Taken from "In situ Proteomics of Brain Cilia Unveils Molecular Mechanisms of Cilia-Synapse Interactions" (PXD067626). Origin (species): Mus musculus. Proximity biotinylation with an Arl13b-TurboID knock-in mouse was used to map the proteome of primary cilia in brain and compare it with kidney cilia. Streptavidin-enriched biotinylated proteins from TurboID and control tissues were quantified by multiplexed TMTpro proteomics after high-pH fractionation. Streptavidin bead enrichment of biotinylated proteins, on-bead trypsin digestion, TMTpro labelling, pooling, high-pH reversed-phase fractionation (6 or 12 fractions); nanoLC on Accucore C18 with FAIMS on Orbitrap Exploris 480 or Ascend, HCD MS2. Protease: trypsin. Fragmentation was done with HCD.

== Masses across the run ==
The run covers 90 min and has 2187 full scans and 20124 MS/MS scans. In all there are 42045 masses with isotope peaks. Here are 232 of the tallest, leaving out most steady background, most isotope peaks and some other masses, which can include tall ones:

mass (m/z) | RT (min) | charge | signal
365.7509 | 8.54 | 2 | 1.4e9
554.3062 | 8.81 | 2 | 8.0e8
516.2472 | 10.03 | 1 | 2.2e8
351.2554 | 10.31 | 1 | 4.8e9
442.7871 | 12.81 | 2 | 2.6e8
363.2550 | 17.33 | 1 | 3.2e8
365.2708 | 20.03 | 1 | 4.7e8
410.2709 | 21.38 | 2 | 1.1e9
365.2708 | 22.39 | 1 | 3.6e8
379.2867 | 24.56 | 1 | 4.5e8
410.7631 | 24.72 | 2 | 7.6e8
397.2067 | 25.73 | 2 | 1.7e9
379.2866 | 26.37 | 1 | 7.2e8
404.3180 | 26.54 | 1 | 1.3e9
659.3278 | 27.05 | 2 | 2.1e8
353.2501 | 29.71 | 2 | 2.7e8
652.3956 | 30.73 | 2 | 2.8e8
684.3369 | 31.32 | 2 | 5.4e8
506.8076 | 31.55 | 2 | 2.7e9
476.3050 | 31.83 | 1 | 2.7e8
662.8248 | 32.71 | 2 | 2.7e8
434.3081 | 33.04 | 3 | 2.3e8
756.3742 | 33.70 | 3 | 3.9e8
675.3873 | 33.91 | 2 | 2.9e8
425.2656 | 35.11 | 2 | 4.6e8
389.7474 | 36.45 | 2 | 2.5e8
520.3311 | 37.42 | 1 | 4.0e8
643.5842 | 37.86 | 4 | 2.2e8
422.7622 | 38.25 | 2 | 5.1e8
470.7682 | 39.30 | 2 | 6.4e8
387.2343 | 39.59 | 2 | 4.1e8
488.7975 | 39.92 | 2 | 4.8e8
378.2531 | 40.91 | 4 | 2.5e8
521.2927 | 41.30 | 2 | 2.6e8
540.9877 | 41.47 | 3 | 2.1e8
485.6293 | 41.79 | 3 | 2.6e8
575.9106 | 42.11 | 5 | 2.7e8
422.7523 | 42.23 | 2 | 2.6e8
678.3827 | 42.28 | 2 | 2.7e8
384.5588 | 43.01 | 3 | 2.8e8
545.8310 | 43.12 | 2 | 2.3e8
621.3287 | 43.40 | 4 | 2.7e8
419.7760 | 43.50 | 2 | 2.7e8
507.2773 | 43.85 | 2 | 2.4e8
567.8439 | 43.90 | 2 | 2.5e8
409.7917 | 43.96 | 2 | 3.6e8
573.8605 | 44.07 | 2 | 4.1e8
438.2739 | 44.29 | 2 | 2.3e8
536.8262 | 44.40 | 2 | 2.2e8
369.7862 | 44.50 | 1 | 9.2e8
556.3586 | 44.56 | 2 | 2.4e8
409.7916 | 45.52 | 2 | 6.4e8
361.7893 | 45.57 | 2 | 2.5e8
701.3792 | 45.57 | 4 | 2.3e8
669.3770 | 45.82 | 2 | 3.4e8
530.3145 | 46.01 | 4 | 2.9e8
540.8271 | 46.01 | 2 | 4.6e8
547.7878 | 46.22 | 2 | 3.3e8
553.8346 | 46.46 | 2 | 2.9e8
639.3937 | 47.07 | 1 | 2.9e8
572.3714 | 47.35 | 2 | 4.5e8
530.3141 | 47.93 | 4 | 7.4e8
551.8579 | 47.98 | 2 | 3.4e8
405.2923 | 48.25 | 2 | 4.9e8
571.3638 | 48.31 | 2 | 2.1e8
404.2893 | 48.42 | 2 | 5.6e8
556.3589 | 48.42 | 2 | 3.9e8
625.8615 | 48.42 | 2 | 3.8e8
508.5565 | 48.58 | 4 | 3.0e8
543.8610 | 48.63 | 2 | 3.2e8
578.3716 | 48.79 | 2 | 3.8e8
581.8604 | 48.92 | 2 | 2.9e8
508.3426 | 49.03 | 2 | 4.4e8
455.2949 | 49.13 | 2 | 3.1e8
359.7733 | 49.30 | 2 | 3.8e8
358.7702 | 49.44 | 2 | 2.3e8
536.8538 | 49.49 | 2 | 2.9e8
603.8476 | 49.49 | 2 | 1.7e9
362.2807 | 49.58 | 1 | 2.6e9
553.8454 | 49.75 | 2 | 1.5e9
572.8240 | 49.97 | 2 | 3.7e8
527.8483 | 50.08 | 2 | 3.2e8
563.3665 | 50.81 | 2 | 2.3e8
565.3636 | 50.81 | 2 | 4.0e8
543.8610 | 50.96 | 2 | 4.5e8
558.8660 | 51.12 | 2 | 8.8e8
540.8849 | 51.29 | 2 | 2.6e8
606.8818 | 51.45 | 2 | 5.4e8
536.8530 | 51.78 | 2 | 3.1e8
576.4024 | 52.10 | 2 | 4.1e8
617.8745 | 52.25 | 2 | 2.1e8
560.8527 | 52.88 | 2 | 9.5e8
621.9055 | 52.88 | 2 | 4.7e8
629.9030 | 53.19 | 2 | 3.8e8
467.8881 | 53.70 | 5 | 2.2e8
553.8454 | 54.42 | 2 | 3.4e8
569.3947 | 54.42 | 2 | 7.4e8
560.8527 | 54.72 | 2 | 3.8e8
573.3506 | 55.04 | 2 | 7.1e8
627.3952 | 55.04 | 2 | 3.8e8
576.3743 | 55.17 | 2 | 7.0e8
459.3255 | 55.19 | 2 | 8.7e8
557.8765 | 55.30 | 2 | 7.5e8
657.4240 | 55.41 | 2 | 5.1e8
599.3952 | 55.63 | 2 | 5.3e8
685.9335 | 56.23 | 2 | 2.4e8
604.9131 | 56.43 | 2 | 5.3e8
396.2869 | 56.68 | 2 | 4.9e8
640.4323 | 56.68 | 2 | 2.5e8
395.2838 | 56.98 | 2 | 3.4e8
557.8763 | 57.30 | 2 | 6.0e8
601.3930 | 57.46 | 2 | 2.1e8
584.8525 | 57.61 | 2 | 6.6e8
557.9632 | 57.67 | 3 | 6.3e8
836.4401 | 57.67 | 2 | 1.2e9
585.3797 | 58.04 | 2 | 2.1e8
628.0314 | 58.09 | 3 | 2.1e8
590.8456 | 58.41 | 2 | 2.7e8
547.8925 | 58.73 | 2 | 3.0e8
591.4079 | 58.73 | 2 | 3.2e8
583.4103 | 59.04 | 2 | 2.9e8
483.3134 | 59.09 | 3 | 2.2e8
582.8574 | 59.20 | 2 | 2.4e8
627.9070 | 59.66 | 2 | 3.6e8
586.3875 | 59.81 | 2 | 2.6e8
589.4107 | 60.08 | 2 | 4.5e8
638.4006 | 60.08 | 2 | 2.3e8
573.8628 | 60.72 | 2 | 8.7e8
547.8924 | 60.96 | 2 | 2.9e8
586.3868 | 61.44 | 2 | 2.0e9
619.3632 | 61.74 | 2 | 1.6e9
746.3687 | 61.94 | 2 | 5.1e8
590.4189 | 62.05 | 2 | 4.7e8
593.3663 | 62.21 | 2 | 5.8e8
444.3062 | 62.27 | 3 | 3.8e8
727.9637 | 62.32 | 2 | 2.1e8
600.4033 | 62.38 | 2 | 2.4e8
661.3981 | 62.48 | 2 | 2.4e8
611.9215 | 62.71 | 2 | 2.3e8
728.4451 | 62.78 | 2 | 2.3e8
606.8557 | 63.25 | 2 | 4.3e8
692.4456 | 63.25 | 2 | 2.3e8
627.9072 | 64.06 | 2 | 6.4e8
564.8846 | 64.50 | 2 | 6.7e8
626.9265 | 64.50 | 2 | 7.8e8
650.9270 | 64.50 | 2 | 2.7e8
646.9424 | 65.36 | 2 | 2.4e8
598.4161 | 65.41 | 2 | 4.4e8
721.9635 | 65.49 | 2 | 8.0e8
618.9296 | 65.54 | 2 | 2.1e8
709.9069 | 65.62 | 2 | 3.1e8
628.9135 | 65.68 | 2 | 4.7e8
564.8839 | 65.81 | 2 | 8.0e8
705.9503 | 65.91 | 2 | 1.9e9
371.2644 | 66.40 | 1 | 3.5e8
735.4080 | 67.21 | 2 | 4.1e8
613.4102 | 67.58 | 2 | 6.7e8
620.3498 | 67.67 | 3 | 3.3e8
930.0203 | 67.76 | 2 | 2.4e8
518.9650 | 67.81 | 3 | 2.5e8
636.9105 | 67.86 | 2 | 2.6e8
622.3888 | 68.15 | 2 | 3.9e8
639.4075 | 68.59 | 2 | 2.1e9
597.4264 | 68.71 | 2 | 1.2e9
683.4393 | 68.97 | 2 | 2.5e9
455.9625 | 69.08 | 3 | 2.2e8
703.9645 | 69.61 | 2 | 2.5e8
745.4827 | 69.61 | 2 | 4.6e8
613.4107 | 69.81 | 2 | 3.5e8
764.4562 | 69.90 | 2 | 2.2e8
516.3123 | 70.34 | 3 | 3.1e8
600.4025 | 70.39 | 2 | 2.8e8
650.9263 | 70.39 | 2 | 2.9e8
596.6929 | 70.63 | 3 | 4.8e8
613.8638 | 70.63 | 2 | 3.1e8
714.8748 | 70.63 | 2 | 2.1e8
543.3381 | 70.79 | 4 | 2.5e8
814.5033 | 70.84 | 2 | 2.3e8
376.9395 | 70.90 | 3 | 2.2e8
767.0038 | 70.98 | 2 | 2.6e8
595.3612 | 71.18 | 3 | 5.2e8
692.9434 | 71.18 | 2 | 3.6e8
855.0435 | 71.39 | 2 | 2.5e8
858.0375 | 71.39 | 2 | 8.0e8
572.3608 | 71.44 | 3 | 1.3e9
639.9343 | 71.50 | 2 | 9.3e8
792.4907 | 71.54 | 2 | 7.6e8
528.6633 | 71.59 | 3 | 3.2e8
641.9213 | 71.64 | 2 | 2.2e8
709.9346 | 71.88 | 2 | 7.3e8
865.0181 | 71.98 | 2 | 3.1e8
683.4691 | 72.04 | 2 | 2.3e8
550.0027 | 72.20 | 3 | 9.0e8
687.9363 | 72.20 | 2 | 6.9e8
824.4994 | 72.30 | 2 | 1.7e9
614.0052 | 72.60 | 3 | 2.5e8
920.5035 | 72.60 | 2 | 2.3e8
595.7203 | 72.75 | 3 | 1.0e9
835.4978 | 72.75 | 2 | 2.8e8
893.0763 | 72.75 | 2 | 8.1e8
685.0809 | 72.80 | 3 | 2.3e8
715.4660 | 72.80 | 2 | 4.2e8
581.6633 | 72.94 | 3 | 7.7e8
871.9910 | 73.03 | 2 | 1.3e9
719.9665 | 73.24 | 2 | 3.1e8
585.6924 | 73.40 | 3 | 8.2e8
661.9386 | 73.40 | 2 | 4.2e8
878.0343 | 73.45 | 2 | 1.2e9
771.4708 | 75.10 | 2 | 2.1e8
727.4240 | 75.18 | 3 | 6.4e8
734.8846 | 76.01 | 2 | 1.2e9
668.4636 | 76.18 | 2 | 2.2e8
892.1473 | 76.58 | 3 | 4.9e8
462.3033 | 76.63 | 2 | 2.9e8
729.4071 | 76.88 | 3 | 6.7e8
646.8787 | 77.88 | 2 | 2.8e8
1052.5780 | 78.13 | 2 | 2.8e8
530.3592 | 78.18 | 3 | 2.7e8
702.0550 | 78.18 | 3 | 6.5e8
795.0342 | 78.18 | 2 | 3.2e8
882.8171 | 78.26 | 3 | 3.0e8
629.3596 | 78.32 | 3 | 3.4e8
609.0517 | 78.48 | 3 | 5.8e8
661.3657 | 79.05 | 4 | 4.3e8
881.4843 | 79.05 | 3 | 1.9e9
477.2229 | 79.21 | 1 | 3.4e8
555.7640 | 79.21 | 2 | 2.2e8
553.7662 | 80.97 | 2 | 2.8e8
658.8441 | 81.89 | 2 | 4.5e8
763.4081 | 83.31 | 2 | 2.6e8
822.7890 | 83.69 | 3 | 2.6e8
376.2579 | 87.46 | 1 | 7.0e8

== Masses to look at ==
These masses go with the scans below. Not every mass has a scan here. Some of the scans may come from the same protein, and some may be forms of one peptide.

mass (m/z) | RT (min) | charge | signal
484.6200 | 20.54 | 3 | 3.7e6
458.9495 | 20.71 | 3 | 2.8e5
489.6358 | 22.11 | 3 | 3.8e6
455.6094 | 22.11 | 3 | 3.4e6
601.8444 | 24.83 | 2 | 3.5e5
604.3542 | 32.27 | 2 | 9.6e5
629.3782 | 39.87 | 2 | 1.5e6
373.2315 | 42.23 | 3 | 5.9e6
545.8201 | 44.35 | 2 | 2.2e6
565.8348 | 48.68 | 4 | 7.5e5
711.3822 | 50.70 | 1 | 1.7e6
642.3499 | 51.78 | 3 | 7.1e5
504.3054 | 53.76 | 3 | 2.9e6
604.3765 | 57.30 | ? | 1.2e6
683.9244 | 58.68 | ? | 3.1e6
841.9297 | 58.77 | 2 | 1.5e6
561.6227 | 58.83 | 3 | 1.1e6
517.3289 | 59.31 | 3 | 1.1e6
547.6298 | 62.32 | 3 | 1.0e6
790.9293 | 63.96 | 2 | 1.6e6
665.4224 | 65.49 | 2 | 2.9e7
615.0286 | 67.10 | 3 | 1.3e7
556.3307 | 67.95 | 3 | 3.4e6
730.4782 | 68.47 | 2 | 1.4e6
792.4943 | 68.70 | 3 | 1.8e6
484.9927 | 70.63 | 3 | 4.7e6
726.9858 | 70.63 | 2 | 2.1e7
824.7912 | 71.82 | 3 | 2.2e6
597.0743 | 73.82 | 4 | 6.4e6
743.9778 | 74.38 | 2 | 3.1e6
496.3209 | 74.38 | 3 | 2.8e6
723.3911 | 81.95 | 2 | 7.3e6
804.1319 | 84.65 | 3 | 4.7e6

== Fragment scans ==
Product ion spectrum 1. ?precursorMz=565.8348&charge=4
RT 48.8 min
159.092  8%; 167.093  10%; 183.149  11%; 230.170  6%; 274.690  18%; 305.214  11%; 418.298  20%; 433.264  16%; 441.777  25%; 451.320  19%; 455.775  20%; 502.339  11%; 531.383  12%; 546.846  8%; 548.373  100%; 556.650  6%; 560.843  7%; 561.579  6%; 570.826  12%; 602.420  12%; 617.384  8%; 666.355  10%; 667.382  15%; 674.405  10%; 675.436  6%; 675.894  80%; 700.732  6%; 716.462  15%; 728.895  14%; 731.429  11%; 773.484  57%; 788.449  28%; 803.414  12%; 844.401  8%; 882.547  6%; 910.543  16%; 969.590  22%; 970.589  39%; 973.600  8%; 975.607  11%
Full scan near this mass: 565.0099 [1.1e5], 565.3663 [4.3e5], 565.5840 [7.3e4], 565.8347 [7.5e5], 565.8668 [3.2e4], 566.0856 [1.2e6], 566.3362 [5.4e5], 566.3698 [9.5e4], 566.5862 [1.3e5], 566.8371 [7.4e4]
Likeliest peptide: [TMTpro]-LLANGHPILNNNHPK[TMTpro] (prob. 99%)
Assignments:
ion	m/z
y2^2	274.690
whole tag	305.214
b1	418.298
y1	451.320
b6^2	455.775
b2	531.383
y2	548.373
b8^2	560.843
parent-NH3^4	561.579
y7^2	570.826
b3	602.420
b9^2	617.384
PILNNN internal	666.355
y9-NH3^2	667.382
b10^2	674.405
y9^2	675.894
b4	716.462
b11^2	731.429
b5	773.484
b12^2	788.449
a6	882.547
b6	910.543

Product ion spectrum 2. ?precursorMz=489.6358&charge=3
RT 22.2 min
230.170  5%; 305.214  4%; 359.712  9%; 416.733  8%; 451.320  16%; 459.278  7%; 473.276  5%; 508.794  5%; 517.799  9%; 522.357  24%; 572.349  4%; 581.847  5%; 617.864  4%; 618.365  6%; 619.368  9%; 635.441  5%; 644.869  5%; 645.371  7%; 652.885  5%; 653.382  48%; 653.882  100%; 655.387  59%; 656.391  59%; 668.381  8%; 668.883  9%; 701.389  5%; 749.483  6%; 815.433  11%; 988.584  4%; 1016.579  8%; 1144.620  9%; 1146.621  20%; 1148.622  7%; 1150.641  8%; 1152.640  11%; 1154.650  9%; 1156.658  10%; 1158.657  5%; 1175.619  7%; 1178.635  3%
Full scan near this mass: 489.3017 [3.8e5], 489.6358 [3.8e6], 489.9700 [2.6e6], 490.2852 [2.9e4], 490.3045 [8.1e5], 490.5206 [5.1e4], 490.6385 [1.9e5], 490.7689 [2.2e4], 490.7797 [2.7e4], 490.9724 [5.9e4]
Likeliest peptide: [TMTpro]-RQENIAK[TMTpro] (prob. 98%)
Assignments:
ion	m/z
whole tag	305.214
b3^2	359.712
b4^2	416.733
y1	451.320
b5^2	473.276
b6^2	508.794
y2	522.357
b2-NH3	572.349
y3	635.441
b3-NH3	701.389
y4	749.483
b4-NH3	815.433
a6	988.584
b6	1016.579

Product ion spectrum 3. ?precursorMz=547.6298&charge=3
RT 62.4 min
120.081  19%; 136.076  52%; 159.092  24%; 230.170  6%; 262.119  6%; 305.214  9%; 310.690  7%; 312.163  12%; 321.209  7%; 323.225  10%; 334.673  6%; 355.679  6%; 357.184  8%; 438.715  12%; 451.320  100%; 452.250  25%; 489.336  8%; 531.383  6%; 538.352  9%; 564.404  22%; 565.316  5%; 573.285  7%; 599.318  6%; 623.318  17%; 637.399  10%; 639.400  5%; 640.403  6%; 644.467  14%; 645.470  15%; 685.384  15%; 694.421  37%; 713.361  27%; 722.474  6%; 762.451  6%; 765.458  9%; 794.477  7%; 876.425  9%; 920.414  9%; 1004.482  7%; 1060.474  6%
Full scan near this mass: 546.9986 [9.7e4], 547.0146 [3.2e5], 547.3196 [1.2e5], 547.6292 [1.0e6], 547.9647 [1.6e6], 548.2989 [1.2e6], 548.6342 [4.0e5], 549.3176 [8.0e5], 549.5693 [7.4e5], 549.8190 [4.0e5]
Likeliest peptide: [TMTpro]-M[Oxidation]FNYAGWK[TMTpro] (prob. 99%)
Assignments:
ion	m/z
immonium F	120.081
immonium Y	136.076
immonium W	159.092
FN internal	262.119
whole tag	305.214
y2-NH3^2	310.690
y1	451.320
b1	452.250
b2	599.318
y2	637.399
y3	694.421
b3	713.361
y4	765.458
b4	876.425
b6	1004.482

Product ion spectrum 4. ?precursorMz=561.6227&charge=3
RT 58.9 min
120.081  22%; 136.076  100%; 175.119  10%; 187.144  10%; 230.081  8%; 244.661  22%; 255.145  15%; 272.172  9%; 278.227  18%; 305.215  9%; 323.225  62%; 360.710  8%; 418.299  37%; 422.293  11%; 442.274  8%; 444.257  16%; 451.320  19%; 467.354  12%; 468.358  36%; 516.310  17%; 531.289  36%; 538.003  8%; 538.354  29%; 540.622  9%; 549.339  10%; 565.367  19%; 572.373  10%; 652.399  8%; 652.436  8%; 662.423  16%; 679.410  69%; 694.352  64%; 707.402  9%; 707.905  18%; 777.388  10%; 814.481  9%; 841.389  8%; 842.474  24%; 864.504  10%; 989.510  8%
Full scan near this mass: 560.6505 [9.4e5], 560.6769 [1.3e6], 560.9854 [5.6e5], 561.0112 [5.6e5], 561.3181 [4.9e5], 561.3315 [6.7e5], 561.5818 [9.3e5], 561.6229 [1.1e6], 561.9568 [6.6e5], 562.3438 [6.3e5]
Likeliest peptide: [TMTpro]-LFNYM[Oxidation]YSTAPR (prob. 99%)
Assignments:
ion	m/z
immonium F	120.081
immonium Y	136.076
y1	175.119
y2-NH3	255.145
y2	272.172
whole tag	305.215
b1	418.299
y4	444.257
y5	531.289
b2	565.367
b3	679.410
y6	694.352
y7-CH4SO	777.388
a4	814.481
y7	841.389
b4	842.474
b5	989.510

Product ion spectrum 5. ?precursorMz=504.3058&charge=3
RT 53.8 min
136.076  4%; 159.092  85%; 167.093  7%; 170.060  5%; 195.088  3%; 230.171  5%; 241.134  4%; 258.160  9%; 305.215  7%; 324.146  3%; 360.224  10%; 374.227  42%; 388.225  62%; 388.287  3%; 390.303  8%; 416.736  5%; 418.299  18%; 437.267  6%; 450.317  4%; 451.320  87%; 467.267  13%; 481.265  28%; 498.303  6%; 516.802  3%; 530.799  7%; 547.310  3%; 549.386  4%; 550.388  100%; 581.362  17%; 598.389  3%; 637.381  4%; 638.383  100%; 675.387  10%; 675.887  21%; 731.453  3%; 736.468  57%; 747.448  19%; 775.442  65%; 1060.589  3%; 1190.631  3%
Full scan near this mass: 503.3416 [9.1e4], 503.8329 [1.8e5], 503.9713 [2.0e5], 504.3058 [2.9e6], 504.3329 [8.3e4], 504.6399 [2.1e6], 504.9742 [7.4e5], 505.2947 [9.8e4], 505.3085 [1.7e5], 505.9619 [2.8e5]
Likeliest peptide: [TMTpro]-IYGHWVK[TMTpro] (prob. 85%); or [TMTpro]-LYGHWVK[TMTpro] (prob. 15%)
Mass alone cannot separate the I and L versions.
Assignments, taking the likeliest candidate:
ion	m/z
immonium Y	136.076
immonium W	159.092
GH-CO internal	167.093
GH internal	195.088
whole tag	305.215
HW internal	324.146
y3-NH3^2	360.224
b4^2	388.225
a1	390.303
b1	418.299
y4^2	437.267
y1	451.320
b5^2	481.265
parent-H2O^3	498.303
b6^2	530.799
y6^2	547.310
y2	550.388
b2	581.362
b3	638.383
y3	736.468
a4	747.448
b4	775.442
b6	1060.589

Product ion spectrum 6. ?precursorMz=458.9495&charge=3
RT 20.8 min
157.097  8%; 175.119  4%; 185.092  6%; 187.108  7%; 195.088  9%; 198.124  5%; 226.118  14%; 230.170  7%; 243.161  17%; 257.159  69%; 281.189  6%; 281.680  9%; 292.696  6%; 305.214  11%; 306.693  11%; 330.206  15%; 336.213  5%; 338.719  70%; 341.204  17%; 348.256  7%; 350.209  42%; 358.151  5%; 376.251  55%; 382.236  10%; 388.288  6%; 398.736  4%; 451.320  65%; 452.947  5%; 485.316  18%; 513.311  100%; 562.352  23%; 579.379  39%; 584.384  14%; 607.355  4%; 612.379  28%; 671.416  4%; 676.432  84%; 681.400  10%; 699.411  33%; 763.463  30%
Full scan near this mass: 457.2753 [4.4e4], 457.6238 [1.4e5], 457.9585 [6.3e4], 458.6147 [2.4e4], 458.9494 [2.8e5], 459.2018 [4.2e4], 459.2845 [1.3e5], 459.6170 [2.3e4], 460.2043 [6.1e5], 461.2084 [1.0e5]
Likeliest peptide: [TMTpro]-AHVSPQK[TMTpro] (prob. 99%)
Assignments:
ion	m/z
SP-CO internal	157.097
SP internal	185.092
VS internal	187.108
PQ-CO internal	198.124
PQ internal	226.118
b2^2	257.159
y2-NH3^2	281.680
whole tag	305.214
b3^2	306.693
y3-NH3^2	330.206
y3^2	338.719
b4-H2O^2	341.204
a1	348.256
b4^2	350.209
b1	376.251
y4^2	382.236
b5^2	398.736
y1	451.320
parent-H2O^3	452.947
a2	485.316
b2	513.311
y2-NH3	562.352
y2	579.379
a3	584.384
b3	612.379
a4	671.416
y3	676.432
b4-H2O	681.400
b4	699.411
y4	763.463

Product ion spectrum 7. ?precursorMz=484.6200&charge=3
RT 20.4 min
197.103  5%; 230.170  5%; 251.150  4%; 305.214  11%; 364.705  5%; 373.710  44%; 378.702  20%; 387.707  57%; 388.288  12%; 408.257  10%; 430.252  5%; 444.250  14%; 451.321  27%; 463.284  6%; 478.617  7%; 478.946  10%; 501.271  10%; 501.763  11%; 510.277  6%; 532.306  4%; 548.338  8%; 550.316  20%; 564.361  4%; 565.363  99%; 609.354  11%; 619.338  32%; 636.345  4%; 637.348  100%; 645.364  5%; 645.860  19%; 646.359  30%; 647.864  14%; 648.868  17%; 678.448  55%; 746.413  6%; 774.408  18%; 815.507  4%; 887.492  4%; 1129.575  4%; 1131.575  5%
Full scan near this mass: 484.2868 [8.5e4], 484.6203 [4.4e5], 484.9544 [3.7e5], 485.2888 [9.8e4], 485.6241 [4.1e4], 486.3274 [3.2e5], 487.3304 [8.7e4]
Likeliest peptide: [TMTpro]-SASSHLNK[TMTpro] (prob. 99%)
Assignments:
ion	m/z
HL internal	251.150
whole tag	305.214
b5-H2O^2	378.702
b5^2	387.707
y4^2	408.257
b6^2	444.250
y1	451.321
b2	463.284
parent-H2O^3	478.617
parent-NH3^3	478.946
b7^2	501.271
b3-H2O	532.306
y2-NH3	548.338
b3	550.316
y2	565.363
a4	609.354
b4-H2O	619.338
b4	637.348
y3	678.448
a5	746.413
b5	774.408
y4	815.507
b6	887.492

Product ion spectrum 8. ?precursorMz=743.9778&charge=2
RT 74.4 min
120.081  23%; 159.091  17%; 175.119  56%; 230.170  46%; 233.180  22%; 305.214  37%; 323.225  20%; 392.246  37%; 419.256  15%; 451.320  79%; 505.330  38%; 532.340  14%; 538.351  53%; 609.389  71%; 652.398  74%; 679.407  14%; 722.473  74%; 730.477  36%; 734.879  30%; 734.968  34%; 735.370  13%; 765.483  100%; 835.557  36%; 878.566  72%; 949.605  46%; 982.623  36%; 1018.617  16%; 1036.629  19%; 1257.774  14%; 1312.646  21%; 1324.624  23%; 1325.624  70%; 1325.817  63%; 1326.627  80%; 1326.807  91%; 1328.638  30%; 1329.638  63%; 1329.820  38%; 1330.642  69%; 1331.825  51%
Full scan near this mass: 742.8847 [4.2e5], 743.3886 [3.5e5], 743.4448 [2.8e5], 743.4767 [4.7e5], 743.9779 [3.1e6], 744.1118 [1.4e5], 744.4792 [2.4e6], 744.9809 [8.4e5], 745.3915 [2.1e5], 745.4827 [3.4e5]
Likeliest peptide: [TMTpro]-SLFIIASK[TMTpro] (prob. 99%)
Assignments:
ion	m/z
immonium F	120.081
whole tag	305.214
b1	392.246
y1	451.320
b2	505.330
y2	538.351
y3	609.389
b3	652.398
y4	722.473
parent-H2O^2	734.968
b4	765.483
y5	835.557
b5	878.566
b6	949.605
y6	982.623
b7-H2O	1018.617
b7	1036.629

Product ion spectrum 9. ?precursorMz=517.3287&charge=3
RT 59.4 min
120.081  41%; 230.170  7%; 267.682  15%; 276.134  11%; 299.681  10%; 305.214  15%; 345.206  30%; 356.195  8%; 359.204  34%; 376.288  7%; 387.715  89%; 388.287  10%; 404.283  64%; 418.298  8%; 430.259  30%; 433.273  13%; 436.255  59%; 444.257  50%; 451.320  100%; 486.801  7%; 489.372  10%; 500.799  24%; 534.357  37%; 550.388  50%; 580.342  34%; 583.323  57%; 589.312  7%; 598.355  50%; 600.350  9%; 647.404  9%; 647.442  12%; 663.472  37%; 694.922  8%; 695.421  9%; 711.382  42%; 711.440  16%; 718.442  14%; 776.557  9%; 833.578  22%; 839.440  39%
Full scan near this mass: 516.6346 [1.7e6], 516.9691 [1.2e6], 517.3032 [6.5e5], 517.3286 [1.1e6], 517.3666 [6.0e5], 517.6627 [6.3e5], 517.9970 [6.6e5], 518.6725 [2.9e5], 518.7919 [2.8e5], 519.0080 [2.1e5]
Likeliest peptide: [TMTpro]-QFHGLLVK[TMTpro] (prob. 99%)
Assignments:
ion	m/z
immonium F	120.081
whole tag	305.214
b3^2	359.204
b4^2	387.715
b1	433.273
b5^2	444.257
y1	451.320
b6^2	500.799
y2	550.388
b2	580.342
y3	663.472
y4	776.557
y5	833.578

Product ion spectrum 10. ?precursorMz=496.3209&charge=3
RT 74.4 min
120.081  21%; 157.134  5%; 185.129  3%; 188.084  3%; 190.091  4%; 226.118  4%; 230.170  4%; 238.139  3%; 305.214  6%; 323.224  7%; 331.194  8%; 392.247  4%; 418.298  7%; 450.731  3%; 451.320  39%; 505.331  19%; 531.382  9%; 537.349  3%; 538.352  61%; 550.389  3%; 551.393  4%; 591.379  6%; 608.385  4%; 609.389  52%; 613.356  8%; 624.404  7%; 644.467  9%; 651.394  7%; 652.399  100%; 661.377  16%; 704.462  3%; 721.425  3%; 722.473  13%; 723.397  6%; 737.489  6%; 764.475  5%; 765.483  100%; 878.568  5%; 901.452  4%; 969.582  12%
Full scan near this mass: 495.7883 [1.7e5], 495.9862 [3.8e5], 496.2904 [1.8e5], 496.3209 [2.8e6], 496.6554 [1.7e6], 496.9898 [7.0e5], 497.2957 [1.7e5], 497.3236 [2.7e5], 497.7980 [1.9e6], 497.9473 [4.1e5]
The same neutral mass as scan 8, at another charge and at about the same time. Recurring here: scan 8's b2, b3, b4, b5, y1, y2, y3 and y4.
Likeliest peptide: [TMTpro]-SLFIIASK[TMTpro] (prob. 99%)
Assignments:
ion	m/z
immonium F	120.081
IA-CO internal	157.134
IA internal	185.129
whole tag	305.214
b1	392.247
y1	451.320
b2	505.331
y2	538.352
y3-H2O	591.379
y3	609.389
a3	624.404
b3	652.399
y4-H2O	704.462
y4	722.473
a4	737.489
b4	765.483
b5	878.568

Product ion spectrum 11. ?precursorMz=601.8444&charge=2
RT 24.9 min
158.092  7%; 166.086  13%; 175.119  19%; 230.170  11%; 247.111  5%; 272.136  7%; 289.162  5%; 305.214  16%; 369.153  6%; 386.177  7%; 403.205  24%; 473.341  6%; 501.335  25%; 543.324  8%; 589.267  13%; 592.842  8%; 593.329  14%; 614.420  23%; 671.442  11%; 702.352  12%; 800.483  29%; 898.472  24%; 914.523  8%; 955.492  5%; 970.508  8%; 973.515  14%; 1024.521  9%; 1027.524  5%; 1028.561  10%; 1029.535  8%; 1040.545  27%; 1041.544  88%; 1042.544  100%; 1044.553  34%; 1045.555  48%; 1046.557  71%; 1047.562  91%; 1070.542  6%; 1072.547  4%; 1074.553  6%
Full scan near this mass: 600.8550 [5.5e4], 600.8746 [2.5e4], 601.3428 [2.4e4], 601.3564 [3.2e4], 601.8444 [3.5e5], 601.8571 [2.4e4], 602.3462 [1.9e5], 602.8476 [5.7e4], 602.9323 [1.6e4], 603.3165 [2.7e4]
Likeliest peptide: [TMTpro]-PVLGENNR (prob. 99%)
Assignments:
ion	m/z
y1-NH3	158.092
y1	175.119
y2-NH3	272.136
y2	289.162
whole tag	305.214
y3-NH3	386.177
y3	403.205
a2	473.341
b2	501.335
y5	589.267
parent-H2O^2	592.842
parent-NH3^2	593.329
b3	614.420
b4	671.442
y6	702.352
b5	800.483
b6	914.523
b7	1028.561

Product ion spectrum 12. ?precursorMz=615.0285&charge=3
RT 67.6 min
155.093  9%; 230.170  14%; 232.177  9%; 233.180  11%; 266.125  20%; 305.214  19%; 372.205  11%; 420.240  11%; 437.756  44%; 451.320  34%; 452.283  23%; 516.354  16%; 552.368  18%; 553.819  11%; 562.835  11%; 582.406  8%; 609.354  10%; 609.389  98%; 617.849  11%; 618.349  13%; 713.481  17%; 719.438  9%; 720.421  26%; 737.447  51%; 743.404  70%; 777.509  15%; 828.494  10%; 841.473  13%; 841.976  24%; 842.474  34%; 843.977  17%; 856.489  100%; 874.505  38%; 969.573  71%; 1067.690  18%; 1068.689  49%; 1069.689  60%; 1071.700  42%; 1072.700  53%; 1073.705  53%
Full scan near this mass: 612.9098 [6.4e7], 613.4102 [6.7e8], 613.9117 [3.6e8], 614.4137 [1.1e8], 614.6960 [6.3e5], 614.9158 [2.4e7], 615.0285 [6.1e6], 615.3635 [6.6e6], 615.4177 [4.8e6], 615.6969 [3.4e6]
Likeliest peptide: [TMTpro]-FYQLIHQGTK[TMTpro] (prob. 99%)
Assignments:
ion	m/z
HQ internal	266.125
whole tag	305.214
y5^2	437.756
y1	451.320
b1	452.283
y2	552.368
b6^2	553.819
parent-NH3^3	609.354
y3	609.389
b7^2	617.849
b7^2 13C	618.349
y4-H2O	719.438
y4-NH3	720.421
y4	737.447
b3	743.404
a4	828.494
b4	856.489
y5	874.505
b5	969.573

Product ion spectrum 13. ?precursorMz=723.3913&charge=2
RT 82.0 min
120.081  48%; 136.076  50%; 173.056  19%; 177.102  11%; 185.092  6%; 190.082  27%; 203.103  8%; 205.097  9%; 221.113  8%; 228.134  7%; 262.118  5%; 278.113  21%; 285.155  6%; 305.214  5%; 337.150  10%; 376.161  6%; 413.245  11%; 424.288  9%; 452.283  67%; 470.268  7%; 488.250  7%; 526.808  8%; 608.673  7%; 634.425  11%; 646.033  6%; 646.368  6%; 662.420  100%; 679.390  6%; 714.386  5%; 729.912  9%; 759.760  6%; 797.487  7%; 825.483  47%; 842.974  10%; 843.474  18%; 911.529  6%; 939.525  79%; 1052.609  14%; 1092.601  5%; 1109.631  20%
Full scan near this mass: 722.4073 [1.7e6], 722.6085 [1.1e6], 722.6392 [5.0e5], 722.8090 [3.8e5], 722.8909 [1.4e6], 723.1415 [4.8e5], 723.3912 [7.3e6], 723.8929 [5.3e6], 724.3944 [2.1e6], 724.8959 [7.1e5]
Likeliest peptide: [TMTpro]-FPLYNLGFGN (prob. 99%)
Assignments:
ion	m/z
immonium F	120.081
immonium Y	136.076
y2-NH3	173.056
GF-CO internal	177.102
y2	190.082
GF internal	205.097
NL internal	228.134
GFG internal	262.118
YN internal	278.113
NLG internal	285.155
whole tag	305.214
y3	337.150
y4-H2O	376.161
a1	424.288
b1	452.283
PLYN internal	488.250
a3	634.425
b3	662.420
parent-H2O^2	714.386
a4	797.487
b4	825.483
a5	911.529
b5	939.525
b6	1052.609
b7-NH3	1092.601
b7	1109.631

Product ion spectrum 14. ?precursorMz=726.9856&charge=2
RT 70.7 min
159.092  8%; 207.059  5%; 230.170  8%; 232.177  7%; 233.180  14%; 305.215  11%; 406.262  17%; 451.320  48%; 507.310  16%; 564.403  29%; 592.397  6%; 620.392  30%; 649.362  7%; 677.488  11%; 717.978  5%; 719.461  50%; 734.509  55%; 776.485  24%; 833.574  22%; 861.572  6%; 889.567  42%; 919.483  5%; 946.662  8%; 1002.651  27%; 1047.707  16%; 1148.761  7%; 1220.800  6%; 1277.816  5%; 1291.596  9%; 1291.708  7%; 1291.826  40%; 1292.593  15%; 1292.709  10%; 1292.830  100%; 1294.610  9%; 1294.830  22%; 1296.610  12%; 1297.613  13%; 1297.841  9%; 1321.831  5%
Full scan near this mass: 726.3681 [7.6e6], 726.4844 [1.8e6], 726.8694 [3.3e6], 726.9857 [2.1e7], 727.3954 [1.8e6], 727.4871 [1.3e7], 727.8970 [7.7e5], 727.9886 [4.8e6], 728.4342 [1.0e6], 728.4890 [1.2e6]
Likeliest peptide: [TMTpro]-TTLVGIIK[TMTpro] (prob. 99%)
Assignments:
ion	m/z
whole tag	305.215
b1	406.262
y1	451.320
b2	507.310
y2	564.403
a3	592.397
b3	620.392
y3	677.488
parent-H2O^2	717.978
b4	719.461
y4	734.509
b5	776.485
y5	833.574
a6	861.572
b6	889.567
y6	946.662
b7	1002.651
y7	1047.707

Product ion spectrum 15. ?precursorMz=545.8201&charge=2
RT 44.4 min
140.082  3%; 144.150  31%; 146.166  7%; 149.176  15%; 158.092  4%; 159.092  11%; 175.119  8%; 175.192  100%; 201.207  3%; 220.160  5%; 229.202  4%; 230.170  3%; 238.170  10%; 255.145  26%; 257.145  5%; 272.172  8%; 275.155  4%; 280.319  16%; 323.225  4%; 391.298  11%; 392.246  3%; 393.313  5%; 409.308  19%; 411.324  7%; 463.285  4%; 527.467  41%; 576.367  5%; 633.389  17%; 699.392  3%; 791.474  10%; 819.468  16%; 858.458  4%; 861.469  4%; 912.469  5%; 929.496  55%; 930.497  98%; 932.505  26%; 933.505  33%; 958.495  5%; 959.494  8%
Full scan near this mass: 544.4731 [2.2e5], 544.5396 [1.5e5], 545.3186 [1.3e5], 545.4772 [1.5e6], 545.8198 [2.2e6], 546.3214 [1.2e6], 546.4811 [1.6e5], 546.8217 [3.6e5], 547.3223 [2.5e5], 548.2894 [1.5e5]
Likeliest peptide: [TMTpro]-SALGWPR (prob. 99%)
Assignments:
ion	m/z
y1-NH3	158.092
immonium W	159.092
y1	175.119
y2-NH3	255.145
y2	272.172
b1	392.246
b2	463.285
b3	576.367
b4	633.389
y6	699.392
a5	791.474
b5	819.468

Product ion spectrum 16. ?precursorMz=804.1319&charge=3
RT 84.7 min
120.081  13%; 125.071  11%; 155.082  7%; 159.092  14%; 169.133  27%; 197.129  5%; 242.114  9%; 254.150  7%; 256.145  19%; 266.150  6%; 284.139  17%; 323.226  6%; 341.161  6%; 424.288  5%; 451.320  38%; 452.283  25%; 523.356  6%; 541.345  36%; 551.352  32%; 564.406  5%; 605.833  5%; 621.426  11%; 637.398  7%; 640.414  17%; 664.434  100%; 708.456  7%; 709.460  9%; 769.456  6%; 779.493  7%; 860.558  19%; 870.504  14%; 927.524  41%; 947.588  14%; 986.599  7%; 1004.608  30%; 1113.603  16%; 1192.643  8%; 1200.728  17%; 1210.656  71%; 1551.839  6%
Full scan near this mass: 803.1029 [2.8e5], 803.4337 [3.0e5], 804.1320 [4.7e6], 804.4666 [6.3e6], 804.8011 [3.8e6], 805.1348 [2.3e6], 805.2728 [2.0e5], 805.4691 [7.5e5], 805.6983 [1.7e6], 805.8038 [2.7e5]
Likeliest peptide: [TMTpro]-FVLPVSGPVPWGTEVPGVIR (prob. 99%)
Assignments:
ion	m/z
immonium F	120.081
GP internal	155.082
immonium W	159.092
PV-CO internal	169.133
PV internal	197.129
SGP internal	242.114
GPV internal	254.150
PW-CO internal	256.145
PW internal	284.139
PWG internal	341.161
a1	424.288
b1	452.283
a2	523.356
y5	541.345
b2	551.352
y11^2	605.833
y6	640.414
b3	664.434
y7	769.456
b5	860.558
y8	870.504
y9	927.524
b6	947.588
b7-H2O	986.599
b7	1004.608
y10	1113.603
y11-H2O	1192.643
b9	1200.728
y11	1210.656

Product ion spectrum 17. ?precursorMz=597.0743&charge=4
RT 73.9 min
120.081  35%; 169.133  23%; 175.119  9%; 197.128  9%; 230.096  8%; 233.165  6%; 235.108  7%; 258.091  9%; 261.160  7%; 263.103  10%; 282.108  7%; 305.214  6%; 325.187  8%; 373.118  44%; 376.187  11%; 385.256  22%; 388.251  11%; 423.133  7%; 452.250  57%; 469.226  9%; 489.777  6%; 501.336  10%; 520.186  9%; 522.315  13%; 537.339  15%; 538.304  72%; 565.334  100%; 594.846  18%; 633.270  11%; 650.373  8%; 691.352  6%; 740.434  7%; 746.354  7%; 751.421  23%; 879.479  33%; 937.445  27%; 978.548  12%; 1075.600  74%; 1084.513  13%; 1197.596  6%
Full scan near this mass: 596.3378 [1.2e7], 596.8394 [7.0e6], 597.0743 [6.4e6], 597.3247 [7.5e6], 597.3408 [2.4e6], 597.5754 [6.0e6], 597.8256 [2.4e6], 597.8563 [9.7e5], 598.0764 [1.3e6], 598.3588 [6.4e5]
Likeliest peptide: [TMTpro]-M[Oxidation]IPC[Carbamidomethyl]DFLIPVQTQHPIR (prob. 99%)
Assignments:
ion	m/z
immonium F	120.081
PV-CO internal	169.133
y1	175.119
PV internal	197.128
PC[Carbamidomethyl]-CO internal	230.096
FL-CO internal	233.165
DF-CO internal	235.108
PC[Carbamidomethyl] internal	258.091
FL internal	261.160
DF internal	263.103
whole tag	305.214
PVQ internal	325.187
PC[Carbamidomethyl]D internal	373.118
DFL internal	376.187
y3	385.256
C[Carbamidomethyl]DF internal	423.133
b1	452.250
y8^2	489.777
b2-CH4SO	501.336
PC[Carbamidomethyl]DF internal	520.186
y4	522.315
a2	537.339
y9^2	538.304
b2	565.334
y10^2	594.846
PC[Carbamidomethyl]DFL internal	633.270
y5	650.373
PVQTQH internal	691.352
PC[Carbamidomethyl]DFLI internal	746.354
y6	751.421
y7	879.479
b5	937.445
y8	978.548
y9	1075.600
b6	1084.513
b7	1197.596

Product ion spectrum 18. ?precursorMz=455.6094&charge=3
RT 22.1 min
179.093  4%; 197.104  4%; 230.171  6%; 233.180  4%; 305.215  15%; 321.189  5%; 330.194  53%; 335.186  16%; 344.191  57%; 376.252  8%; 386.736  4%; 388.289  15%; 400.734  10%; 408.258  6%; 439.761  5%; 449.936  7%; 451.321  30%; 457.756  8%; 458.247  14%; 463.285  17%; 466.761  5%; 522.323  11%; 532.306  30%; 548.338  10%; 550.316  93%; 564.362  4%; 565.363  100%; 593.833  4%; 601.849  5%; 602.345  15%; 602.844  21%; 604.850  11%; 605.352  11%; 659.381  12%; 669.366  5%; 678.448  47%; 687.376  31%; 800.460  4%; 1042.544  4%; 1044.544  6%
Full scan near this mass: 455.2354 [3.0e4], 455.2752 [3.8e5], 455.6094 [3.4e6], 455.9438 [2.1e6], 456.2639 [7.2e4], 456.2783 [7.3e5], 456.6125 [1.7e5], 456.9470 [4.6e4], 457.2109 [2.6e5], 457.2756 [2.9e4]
Against scan 7, this peptide measures about 87.03 Da lighter. Recurring here: scan 7's y1, y2, y3 and y4^2. Shifted by that mass, divided by the ion's charge: that scan's b2 to 376.252 (b1 here), b3 to 463.285 (b2 here), b4 to 550.316 (b3 here), b5 to 687.376 (b4 here), b5^2 to 344.191 (b4^2 here).
Likeliest peptide: [TMTpro]-ASSHLNK[TMTpro] (prob. 99%)
Assignments:
ion	m/z
whole tag	305.215
b4-H2O^2	335.186
b4^2	344.191
b1	376.252
b5^2	400.734
y4^2	408.258
parent-NH3^3	449.936
y1	451.321
b6^2	457.756
b2	463.285
a3	522.323
b3-H2O	532.306
y2-NH3	548.338
b3	550.316
y2	565.363
a4	659.381
b4-H2O	669.366
y3	678.448
b4	687.376
b5	800.460

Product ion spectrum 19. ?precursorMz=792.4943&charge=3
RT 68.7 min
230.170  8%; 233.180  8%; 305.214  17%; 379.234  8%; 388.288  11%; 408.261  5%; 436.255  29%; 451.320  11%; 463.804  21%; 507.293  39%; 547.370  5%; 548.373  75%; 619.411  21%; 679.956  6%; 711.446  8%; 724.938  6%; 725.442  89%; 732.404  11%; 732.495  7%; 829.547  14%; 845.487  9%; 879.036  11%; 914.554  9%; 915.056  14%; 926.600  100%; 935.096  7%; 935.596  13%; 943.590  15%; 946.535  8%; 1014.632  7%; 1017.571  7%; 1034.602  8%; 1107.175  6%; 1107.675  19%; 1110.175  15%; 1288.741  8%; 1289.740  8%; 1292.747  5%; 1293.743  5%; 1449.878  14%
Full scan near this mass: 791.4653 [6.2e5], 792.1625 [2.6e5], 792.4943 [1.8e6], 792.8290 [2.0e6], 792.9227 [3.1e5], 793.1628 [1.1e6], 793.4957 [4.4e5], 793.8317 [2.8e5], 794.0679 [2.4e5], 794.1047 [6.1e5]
Likeliest peptide: [TMTpro]-MAPGALTAK[TMTpro]PPLAPK[TMTpro] (prob. 99%)
Assignments:
ion	m/z
whole tag	305.214
PPLA internal	379.234
a1	408.261
b1	436.255
y1	451.320
y6^2	463.804
b2	507.293
y2	548.373
y3	619.411
y7^2	679.956
b9^2	725.442
b5	732.404
y4	732.495
y5	829.547
b6	845.487
b12^2	879.036
b13^2	914.554
b13^2 13C	915.056
y6	926.600
y13^2	935.096
y13^2 13C	935.596
b7	946.535
b8	1017.571
b9	1449.878

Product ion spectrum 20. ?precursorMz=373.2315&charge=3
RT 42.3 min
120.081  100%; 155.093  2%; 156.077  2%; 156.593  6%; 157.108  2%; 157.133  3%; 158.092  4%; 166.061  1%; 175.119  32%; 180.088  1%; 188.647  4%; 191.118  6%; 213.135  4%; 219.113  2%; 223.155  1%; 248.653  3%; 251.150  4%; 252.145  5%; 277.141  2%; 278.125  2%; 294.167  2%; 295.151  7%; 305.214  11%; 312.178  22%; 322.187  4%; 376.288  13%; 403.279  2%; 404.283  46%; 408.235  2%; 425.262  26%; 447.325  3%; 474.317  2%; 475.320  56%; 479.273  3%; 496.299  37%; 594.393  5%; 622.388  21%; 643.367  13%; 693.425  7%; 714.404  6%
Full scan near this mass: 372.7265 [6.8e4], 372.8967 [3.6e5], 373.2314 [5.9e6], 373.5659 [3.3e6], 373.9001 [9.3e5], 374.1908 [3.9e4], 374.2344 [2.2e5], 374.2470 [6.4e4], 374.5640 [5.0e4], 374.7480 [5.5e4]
Likeliest peptide: [TMTpro]-VAFALHR (prob. 99%)
Assignments:
ion	m/z
immonium F	120.081
y2^2	156.593
y1-H2O	157.108
y1-NH3	158.092
y1	175.119
AF-CO internal	191.118
y3^2	213.135
AF internal	219.113
LH-CO internal	223.155
y4^2	248.653
LH internal	251.150
y2-H2O	294.167
y2-NH3	295.151
whole tag	305.214
y2	312.178
y5^2	322.187
a1	376.288
b1	404.283
y3-NH3	408.235
y3	425.262
a2	447.325
b2	475.320
y4-NH3	479.273
y4	496.299
a3	594.393
b3	622.388
y5	643.367
b4	693.425
y6	714.404

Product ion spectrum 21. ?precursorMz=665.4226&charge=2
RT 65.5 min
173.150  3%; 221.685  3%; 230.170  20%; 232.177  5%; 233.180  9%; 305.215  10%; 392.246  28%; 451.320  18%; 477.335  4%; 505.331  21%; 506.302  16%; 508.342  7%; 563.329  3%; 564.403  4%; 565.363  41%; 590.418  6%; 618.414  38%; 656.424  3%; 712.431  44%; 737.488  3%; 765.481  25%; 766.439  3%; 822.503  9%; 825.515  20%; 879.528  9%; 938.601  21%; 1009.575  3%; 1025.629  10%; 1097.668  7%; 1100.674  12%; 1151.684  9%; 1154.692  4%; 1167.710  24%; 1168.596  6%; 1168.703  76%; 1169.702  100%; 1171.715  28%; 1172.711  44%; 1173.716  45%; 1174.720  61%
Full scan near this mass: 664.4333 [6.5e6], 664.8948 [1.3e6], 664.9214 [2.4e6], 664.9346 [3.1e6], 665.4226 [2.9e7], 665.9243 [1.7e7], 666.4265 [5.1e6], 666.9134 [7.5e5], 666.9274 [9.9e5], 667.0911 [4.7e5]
Likeliest peptide: [TMTpro]-SLLFGGK[TMTpro] (prob. 99%)
Assignments:
ion	m/z
whole tag	305.215
b1	392.246
y1	451.320
a2	477.335
b2	505.331
y2	508.342
y3	565.363
a3	590.418
b3	618.414
parent-H2O^2	656.424
y4	712.431
a4	737.488
b4	765.481
b5	822.503
y5	825.515
b6	879.528
y6	938.601

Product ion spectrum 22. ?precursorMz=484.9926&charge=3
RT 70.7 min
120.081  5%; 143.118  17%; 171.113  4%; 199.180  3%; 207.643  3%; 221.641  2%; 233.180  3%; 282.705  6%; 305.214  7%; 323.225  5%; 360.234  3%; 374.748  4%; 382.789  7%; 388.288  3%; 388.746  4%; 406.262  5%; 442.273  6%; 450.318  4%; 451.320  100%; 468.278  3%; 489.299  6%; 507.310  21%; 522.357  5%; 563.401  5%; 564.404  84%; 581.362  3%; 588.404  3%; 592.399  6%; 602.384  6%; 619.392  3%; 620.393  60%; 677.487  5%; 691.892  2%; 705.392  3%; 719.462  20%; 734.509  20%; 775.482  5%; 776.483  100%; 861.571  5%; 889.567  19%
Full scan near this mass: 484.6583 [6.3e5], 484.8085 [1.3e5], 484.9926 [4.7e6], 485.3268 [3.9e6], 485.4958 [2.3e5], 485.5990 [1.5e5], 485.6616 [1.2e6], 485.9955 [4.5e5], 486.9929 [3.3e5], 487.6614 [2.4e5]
The same neutral mass as scan 14, in a different charge state and at about the same time. Shared peaks include scan 14's b3, b4, b5, b6, y1, y2, y3 and y4.
Likeliest peptide: [TMTpro]-TTLVGIIK[TMTpro] (prob. 99%)
Assignments:
ion	m/z
GI-CO internal	143.118
GI internal	171.113
y2^2	282.705
whole tag	305.214
b1	406.262
y1	451.320
b2-H2O	489.299
b2	507.310
y2	564.404
a3	592.399
b3-H2O	602.384
b3	620.393
y3	677.487
b4	719.462
y4	734.509
b5	776.483
a6	861.571
b6	889.567

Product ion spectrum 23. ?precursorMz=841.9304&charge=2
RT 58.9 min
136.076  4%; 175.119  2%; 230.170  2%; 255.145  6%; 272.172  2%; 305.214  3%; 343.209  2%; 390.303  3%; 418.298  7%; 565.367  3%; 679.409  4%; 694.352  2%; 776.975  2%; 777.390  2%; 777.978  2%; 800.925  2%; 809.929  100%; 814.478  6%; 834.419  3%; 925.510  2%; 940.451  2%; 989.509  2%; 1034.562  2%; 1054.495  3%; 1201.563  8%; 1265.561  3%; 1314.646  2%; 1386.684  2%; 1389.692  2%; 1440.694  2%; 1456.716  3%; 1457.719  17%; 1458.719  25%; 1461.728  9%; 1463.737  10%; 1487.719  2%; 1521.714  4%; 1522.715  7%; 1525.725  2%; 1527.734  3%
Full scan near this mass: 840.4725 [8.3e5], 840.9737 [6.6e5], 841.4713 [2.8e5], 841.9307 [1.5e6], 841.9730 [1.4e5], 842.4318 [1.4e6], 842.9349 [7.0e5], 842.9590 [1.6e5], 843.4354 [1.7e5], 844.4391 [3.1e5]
The same neutral mass as scan 4, in a different charge state and at about the same time. Shared peaks include that scan's b1, b2, b3, b5, y1, y2 and y6.
Likeliest peptide: [TMTpro]-LFNYM[Oxidation]YSTAPR (prob. 90%)
Assignments:
ion	m/z
immonium Y	136.076
y1	175.119
y2-NH3	255.145
y2	272.172
whole tag	305.214
y3	343.209
a1	390.303
b1	418.298
b2	565.367
b3	679.409
y6	694.352
y7-CH4SO	777.390
parent-CH4SO^2	809.929
b5-CH4SO	925.510
y8-CH4SO	940.451
b5	989.509
y9-CH4SO	1054.495
y10-CH4SO	1201.563
y10	1265.561

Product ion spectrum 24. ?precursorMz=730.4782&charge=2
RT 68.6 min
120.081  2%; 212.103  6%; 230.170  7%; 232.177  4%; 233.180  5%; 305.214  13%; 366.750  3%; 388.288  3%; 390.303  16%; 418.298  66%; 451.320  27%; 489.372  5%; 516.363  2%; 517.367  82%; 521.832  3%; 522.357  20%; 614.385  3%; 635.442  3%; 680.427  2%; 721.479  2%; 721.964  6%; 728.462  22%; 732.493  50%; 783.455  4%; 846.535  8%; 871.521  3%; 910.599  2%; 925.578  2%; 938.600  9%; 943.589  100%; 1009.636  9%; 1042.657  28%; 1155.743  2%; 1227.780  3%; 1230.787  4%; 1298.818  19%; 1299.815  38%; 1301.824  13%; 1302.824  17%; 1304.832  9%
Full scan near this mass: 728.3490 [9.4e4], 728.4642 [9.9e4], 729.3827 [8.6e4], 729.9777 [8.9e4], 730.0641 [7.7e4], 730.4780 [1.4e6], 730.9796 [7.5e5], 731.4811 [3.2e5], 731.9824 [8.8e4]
Likeliest peptide: [TMTpro]-IVPNPLAK[TMTpro] (prob. 99%)
Assignments:
ion	m/z
PN internal	212.103
whole tag	305.214
y4^2	366.750
a1	390.303
b1	418.298
y1	451.320
a2	489.372
b2	517.367
y7^2	521.832
y2	522.357
y3	635.442
parent-H2O^2	721.479
parent-NH3^2	721.964
b4	728.462
y4	732.493
y5	846.535
a6	910.599
b6	938.600
y6	943.589
b7	1009.636
y7	1042.657

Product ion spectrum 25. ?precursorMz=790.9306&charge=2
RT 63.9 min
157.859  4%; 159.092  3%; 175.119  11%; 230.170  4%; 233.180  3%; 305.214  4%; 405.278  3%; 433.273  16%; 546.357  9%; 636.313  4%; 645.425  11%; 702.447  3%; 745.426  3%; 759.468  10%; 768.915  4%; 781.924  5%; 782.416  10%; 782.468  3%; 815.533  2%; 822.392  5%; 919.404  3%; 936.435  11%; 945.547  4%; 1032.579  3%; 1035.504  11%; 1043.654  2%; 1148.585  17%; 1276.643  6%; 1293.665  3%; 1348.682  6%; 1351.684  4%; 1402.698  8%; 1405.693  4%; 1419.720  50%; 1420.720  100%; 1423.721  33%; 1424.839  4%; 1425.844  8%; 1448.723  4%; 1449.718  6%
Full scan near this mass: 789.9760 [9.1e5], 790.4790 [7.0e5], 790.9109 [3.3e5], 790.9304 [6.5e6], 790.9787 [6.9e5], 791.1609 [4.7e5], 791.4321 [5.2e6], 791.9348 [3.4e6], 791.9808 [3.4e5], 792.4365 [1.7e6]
Likeliest peptide: [TMTpro]-QLVNWSC[Carbamidomethyl]TLR (prob. 99%)
Assignments:
ion	m/z
immonium W	159.092
y1	175.119
whole tag	305.214
a1	405.278
b1	433.273
b2	546.357
y5	636.313
b3	645.425
b4	759.468
parent-H2O^2	781.924
parent-NH3^2	782.416
y6	822.392
y7-NH3	919.404
y7	936.435
b5	945.547
b6	1032.579
y8	1035.504
y9	1148.585
b8	1293.665

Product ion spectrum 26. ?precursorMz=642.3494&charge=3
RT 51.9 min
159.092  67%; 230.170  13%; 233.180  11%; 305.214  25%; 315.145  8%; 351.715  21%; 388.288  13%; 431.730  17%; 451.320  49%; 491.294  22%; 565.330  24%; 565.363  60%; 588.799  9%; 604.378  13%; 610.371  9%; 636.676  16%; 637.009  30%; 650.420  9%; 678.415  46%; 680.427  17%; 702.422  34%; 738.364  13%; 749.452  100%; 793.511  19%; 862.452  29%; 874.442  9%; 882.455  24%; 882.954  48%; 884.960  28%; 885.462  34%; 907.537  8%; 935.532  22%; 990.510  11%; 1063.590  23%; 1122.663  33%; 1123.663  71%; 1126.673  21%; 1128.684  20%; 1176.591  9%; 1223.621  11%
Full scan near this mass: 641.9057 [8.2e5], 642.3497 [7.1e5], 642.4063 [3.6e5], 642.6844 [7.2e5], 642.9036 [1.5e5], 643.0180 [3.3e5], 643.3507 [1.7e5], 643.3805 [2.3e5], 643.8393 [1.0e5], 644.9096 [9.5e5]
Likeliest peptide: [TMTpro]-PYLAWQC[Carbamidomethyl]HNK[TMTpro] (prob. 99%)
Assignments:
ion	m/z
immonium W	159.092
whole tag	305.214
WQ internal	315.145
y3^2	351.715
y4^2	431.730
y1	451.320
b2	565.330
y2	565.363
y6^2	588.799
parent-NH3^3	636.676
parent-NH3^3 13C	637.009
a3	650.420
b3	678.415
y3	702.422
b4	749.452
y4	862.452
a5	907.537
b5	935.532
y5	990.510
b6	1063.590
y6	1176.591
b7	1223.621

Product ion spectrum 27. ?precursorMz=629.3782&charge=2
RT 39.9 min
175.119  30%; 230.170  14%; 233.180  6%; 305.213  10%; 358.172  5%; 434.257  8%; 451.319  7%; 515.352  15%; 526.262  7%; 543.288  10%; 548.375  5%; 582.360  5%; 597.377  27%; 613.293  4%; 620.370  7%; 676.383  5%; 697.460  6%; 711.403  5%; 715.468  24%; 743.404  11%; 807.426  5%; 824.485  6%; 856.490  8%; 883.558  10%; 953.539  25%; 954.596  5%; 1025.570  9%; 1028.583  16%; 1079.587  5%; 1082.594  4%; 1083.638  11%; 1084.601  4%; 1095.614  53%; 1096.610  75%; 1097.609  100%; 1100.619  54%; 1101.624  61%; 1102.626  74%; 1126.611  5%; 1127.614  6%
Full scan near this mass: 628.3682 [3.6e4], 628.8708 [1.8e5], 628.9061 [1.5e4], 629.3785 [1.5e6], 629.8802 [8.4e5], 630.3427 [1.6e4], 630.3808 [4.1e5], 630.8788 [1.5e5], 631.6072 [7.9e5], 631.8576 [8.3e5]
Likeliest peptide: [TMTpro]-PLISPAAER (prob. 99%)
Assignments:
ion	m/z
y1	175.119
whole tag	305.213
y3-NH3	358.172
b2	515.352
y5-NH3	526.262
y5	543.288
y6-NH3	613.293
parent-H2O^2	620.370
b4-H2O	697.460
b4	715.468
y7	743.404
y8	856.490
b6	883.558
b7	954.596
b8	1083.638

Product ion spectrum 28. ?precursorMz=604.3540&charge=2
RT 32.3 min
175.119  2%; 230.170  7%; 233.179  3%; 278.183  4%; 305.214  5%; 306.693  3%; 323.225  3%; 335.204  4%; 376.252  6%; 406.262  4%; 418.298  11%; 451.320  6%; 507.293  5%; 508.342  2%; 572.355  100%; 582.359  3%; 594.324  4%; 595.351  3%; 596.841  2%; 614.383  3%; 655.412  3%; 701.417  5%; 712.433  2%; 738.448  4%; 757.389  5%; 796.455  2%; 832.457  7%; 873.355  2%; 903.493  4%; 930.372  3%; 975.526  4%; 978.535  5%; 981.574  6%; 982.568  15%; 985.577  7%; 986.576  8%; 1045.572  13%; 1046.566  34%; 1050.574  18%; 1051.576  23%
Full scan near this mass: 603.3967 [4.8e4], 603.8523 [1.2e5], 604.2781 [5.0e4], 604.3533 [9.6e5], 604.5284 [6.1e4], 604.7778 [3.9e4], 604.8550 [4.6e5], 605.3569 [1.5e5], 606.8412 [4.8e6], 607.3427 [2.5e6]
Likeliest peptide: no peptide assigned

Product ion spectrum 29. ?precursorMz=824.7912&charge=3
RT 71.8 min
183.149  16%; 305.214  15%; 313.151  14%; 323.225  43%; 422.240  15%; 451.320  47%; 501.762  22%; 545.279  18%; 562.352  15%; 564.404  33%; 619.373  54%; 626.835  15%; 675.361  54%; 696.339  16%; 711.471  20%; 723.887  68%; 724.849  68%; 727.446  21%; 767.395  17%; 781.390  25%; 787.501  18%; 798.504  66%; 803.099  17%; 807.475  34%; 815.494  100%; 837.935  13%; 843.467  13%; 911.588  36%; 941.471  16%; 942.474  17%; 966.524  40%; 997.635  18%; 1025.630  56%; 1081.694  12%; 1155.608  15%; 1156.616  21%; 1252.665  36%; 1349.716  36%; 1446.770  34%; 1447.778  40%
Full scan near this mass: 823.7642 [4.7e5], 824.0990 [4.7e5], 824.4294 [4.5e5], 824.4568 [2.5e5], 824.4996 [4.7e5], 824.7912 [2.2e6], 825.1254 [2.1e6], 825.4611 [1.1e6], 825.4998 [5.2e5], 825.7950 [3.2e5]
Likeliest peptide: [TMTpro]-SAVTSHDSSTNGLISFIK[TMTpro] (prob. 99%)
Assignments:
ion	m/z
whole tag	305.214
y1	451.320
b7^2	501.762
b8^2	545.279
b3	562.352
y2	564.404
b11^2	696.339
y3	711.471
b12^2	724.849
b13^2	781.390
y4	798.504
b14^2	837.935
y5	911.588
y7	1081.694

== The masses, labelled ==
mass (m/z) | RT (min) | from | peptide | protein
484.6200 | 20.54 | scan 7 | [TMTpro]-SASSHLNK[TMTpro] | Glul
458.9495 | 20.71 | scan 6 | [TMTpro]-AHVSPQK[TMTpro] | Bsn
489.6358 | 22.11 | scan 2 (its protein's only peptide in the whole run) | [TMTpro]-RQENIAK[TMTpro] | Smim15 (rests on one peptide)
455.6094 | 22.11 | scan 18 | [TMTpro]-ASSHLNK[TMTpro] | Glul
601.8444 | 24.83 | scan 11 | [TMTpro]-PVLGENNR | Slc8a2
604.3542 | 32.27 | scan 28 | unassigned | -
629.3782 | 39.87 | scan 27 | [TMTpro]-PLISPAAER | Slc4a4
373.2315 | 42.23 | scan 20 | [TMTpro]-VAFALHR | Washc5
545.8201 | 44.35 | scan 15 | [TMTpro]-SALGWPR | Vars2
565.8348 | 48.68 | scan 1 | [TMTpro]-LLANGHPILNNNHPK[TMTpro] | Cers2
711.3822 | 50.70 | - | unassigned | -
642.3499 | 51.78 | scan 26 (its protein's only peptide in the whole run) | [TMTpro]-PYLAWQC[Carbamidomethyl]HNK[TMTpro] | Dmxl1 (rests on one peptide)
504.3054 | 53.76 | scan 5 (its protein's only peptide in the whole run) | [TMTpro]-IYGHWVK[TMTpro] | Phkg1 (or a close relative) (rests on one peptide)
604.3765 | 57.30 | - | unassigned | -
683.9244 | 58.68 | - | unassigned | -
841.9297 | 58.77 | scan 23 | [TMTpro]-LFNYM[Oxidation]YSTAPR | Pdk1 (or a close relative)
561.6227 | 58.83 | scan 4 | [TMTpro]-LFNYM[Oxidation]YSTAPR | Pdk1 (or a close relative)
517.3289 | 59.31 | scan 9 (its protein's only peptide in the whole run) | [TMTpro]-QFHGLLVK[TMTpro] | Abca2 (rests on one peptide)
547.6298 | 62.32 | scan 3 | [TMTpro]-M[Oxidation]FNYAGWK[TMTpro] | Cers2
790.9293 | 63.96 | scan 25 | [TMTpro]-QLVNWSC[Carbamidomethyl]TLR | Vars2
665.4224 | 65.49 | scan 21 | [TMTpro]-SLLFGGK[TMTpro] | Pdk1
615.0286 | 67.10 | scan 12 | [TMTpro]-FYQLIHQGTK[TMTpro] | Gpi
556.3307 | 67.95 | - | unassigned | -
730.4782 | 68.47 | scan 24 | [TMTpro]-IVPNPLAK[TMTpro] | Oscp1
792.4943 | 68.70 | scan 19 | [TMTpro]-MAPGALTAK[TMTpro]PPLAPK[TMTpro] | Tbc1d10b
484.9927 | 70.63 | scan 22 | [TMTpro]-TTLVGIIK[TMTpro] | Washc5
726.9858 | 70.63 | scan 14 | [TMTpro]-TTLVGIIK[TMTpro] | Washc5
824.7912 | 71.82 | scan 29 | [TMTpro]-SAVTSHDSSTNGLISFIK[TMTpro] | Gpi
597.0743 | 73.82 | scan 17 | [TMTpro]-M[Oxidation]IPC[Carbamidomethyl]DFLIPVQTQHPIR | Gpi
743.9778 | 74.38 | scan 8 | [TMTpro]-SLFIIASK[TMTpro] | Gpi
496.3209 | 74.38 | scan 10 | [TMTpro]-SLFIIASK[TMTpro] | Gpi
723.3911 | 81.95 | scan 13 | [TMTpro]-FPLYNLGFGN | Itih3
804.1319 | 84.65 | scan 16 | [TMTpro]-FVLPVSGPVPWGTEVPGVIR | Oscp1

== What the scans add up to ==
- Scans 1 and 3: 2 peptides of Ceramide synthase 2 (Cers2, Q924Z4). These scans cover residues 251-258 and 364-378 of its 380 residues.
- Scans 4, 21 and 23: 2 peptides of [Pyruvate dehydrogenase (acetyl-transferring)] kinase isozyme 1, mitochondrial (Pdk1, Q8BFP9). These scans cover residues 199-205 and 329-339 of its 434 residues. 1 of the peptides could also come from a close relative.
- Scans 7 and 18: 2 peptides of Glutamine synthetase (Glul, P15105). These scans cover residues 4-11 of its 373 residues.
- Scans 8, 10, 12, 17 and 29: 4 peptides of Glucose-6-phosphate isomerase (Gpi, P06745). These scans cover residues 204-211, 391-417 and 533-550 of its 558 residues.
- Scans 14, 20 and 22: 2 peptides of WASH complex subunit 5 (Washc5, Q8C2E7). These scans cover residues 692-699 and 718-724 of its 1159 residues.
- Scans 15 and 25: 2 peptides of Valine--tRNA ligase, mitochondrial (Vars2, Q3U2A8). These scans cover residues 275-284 and 596-602 of its 1060 residues.
- Scans 16 and 24: 2 peptides of Protein OSCP1 (Oscp1, Q8BHW2). These scans cover residues 188-207 and 276-283 of its 379 residues.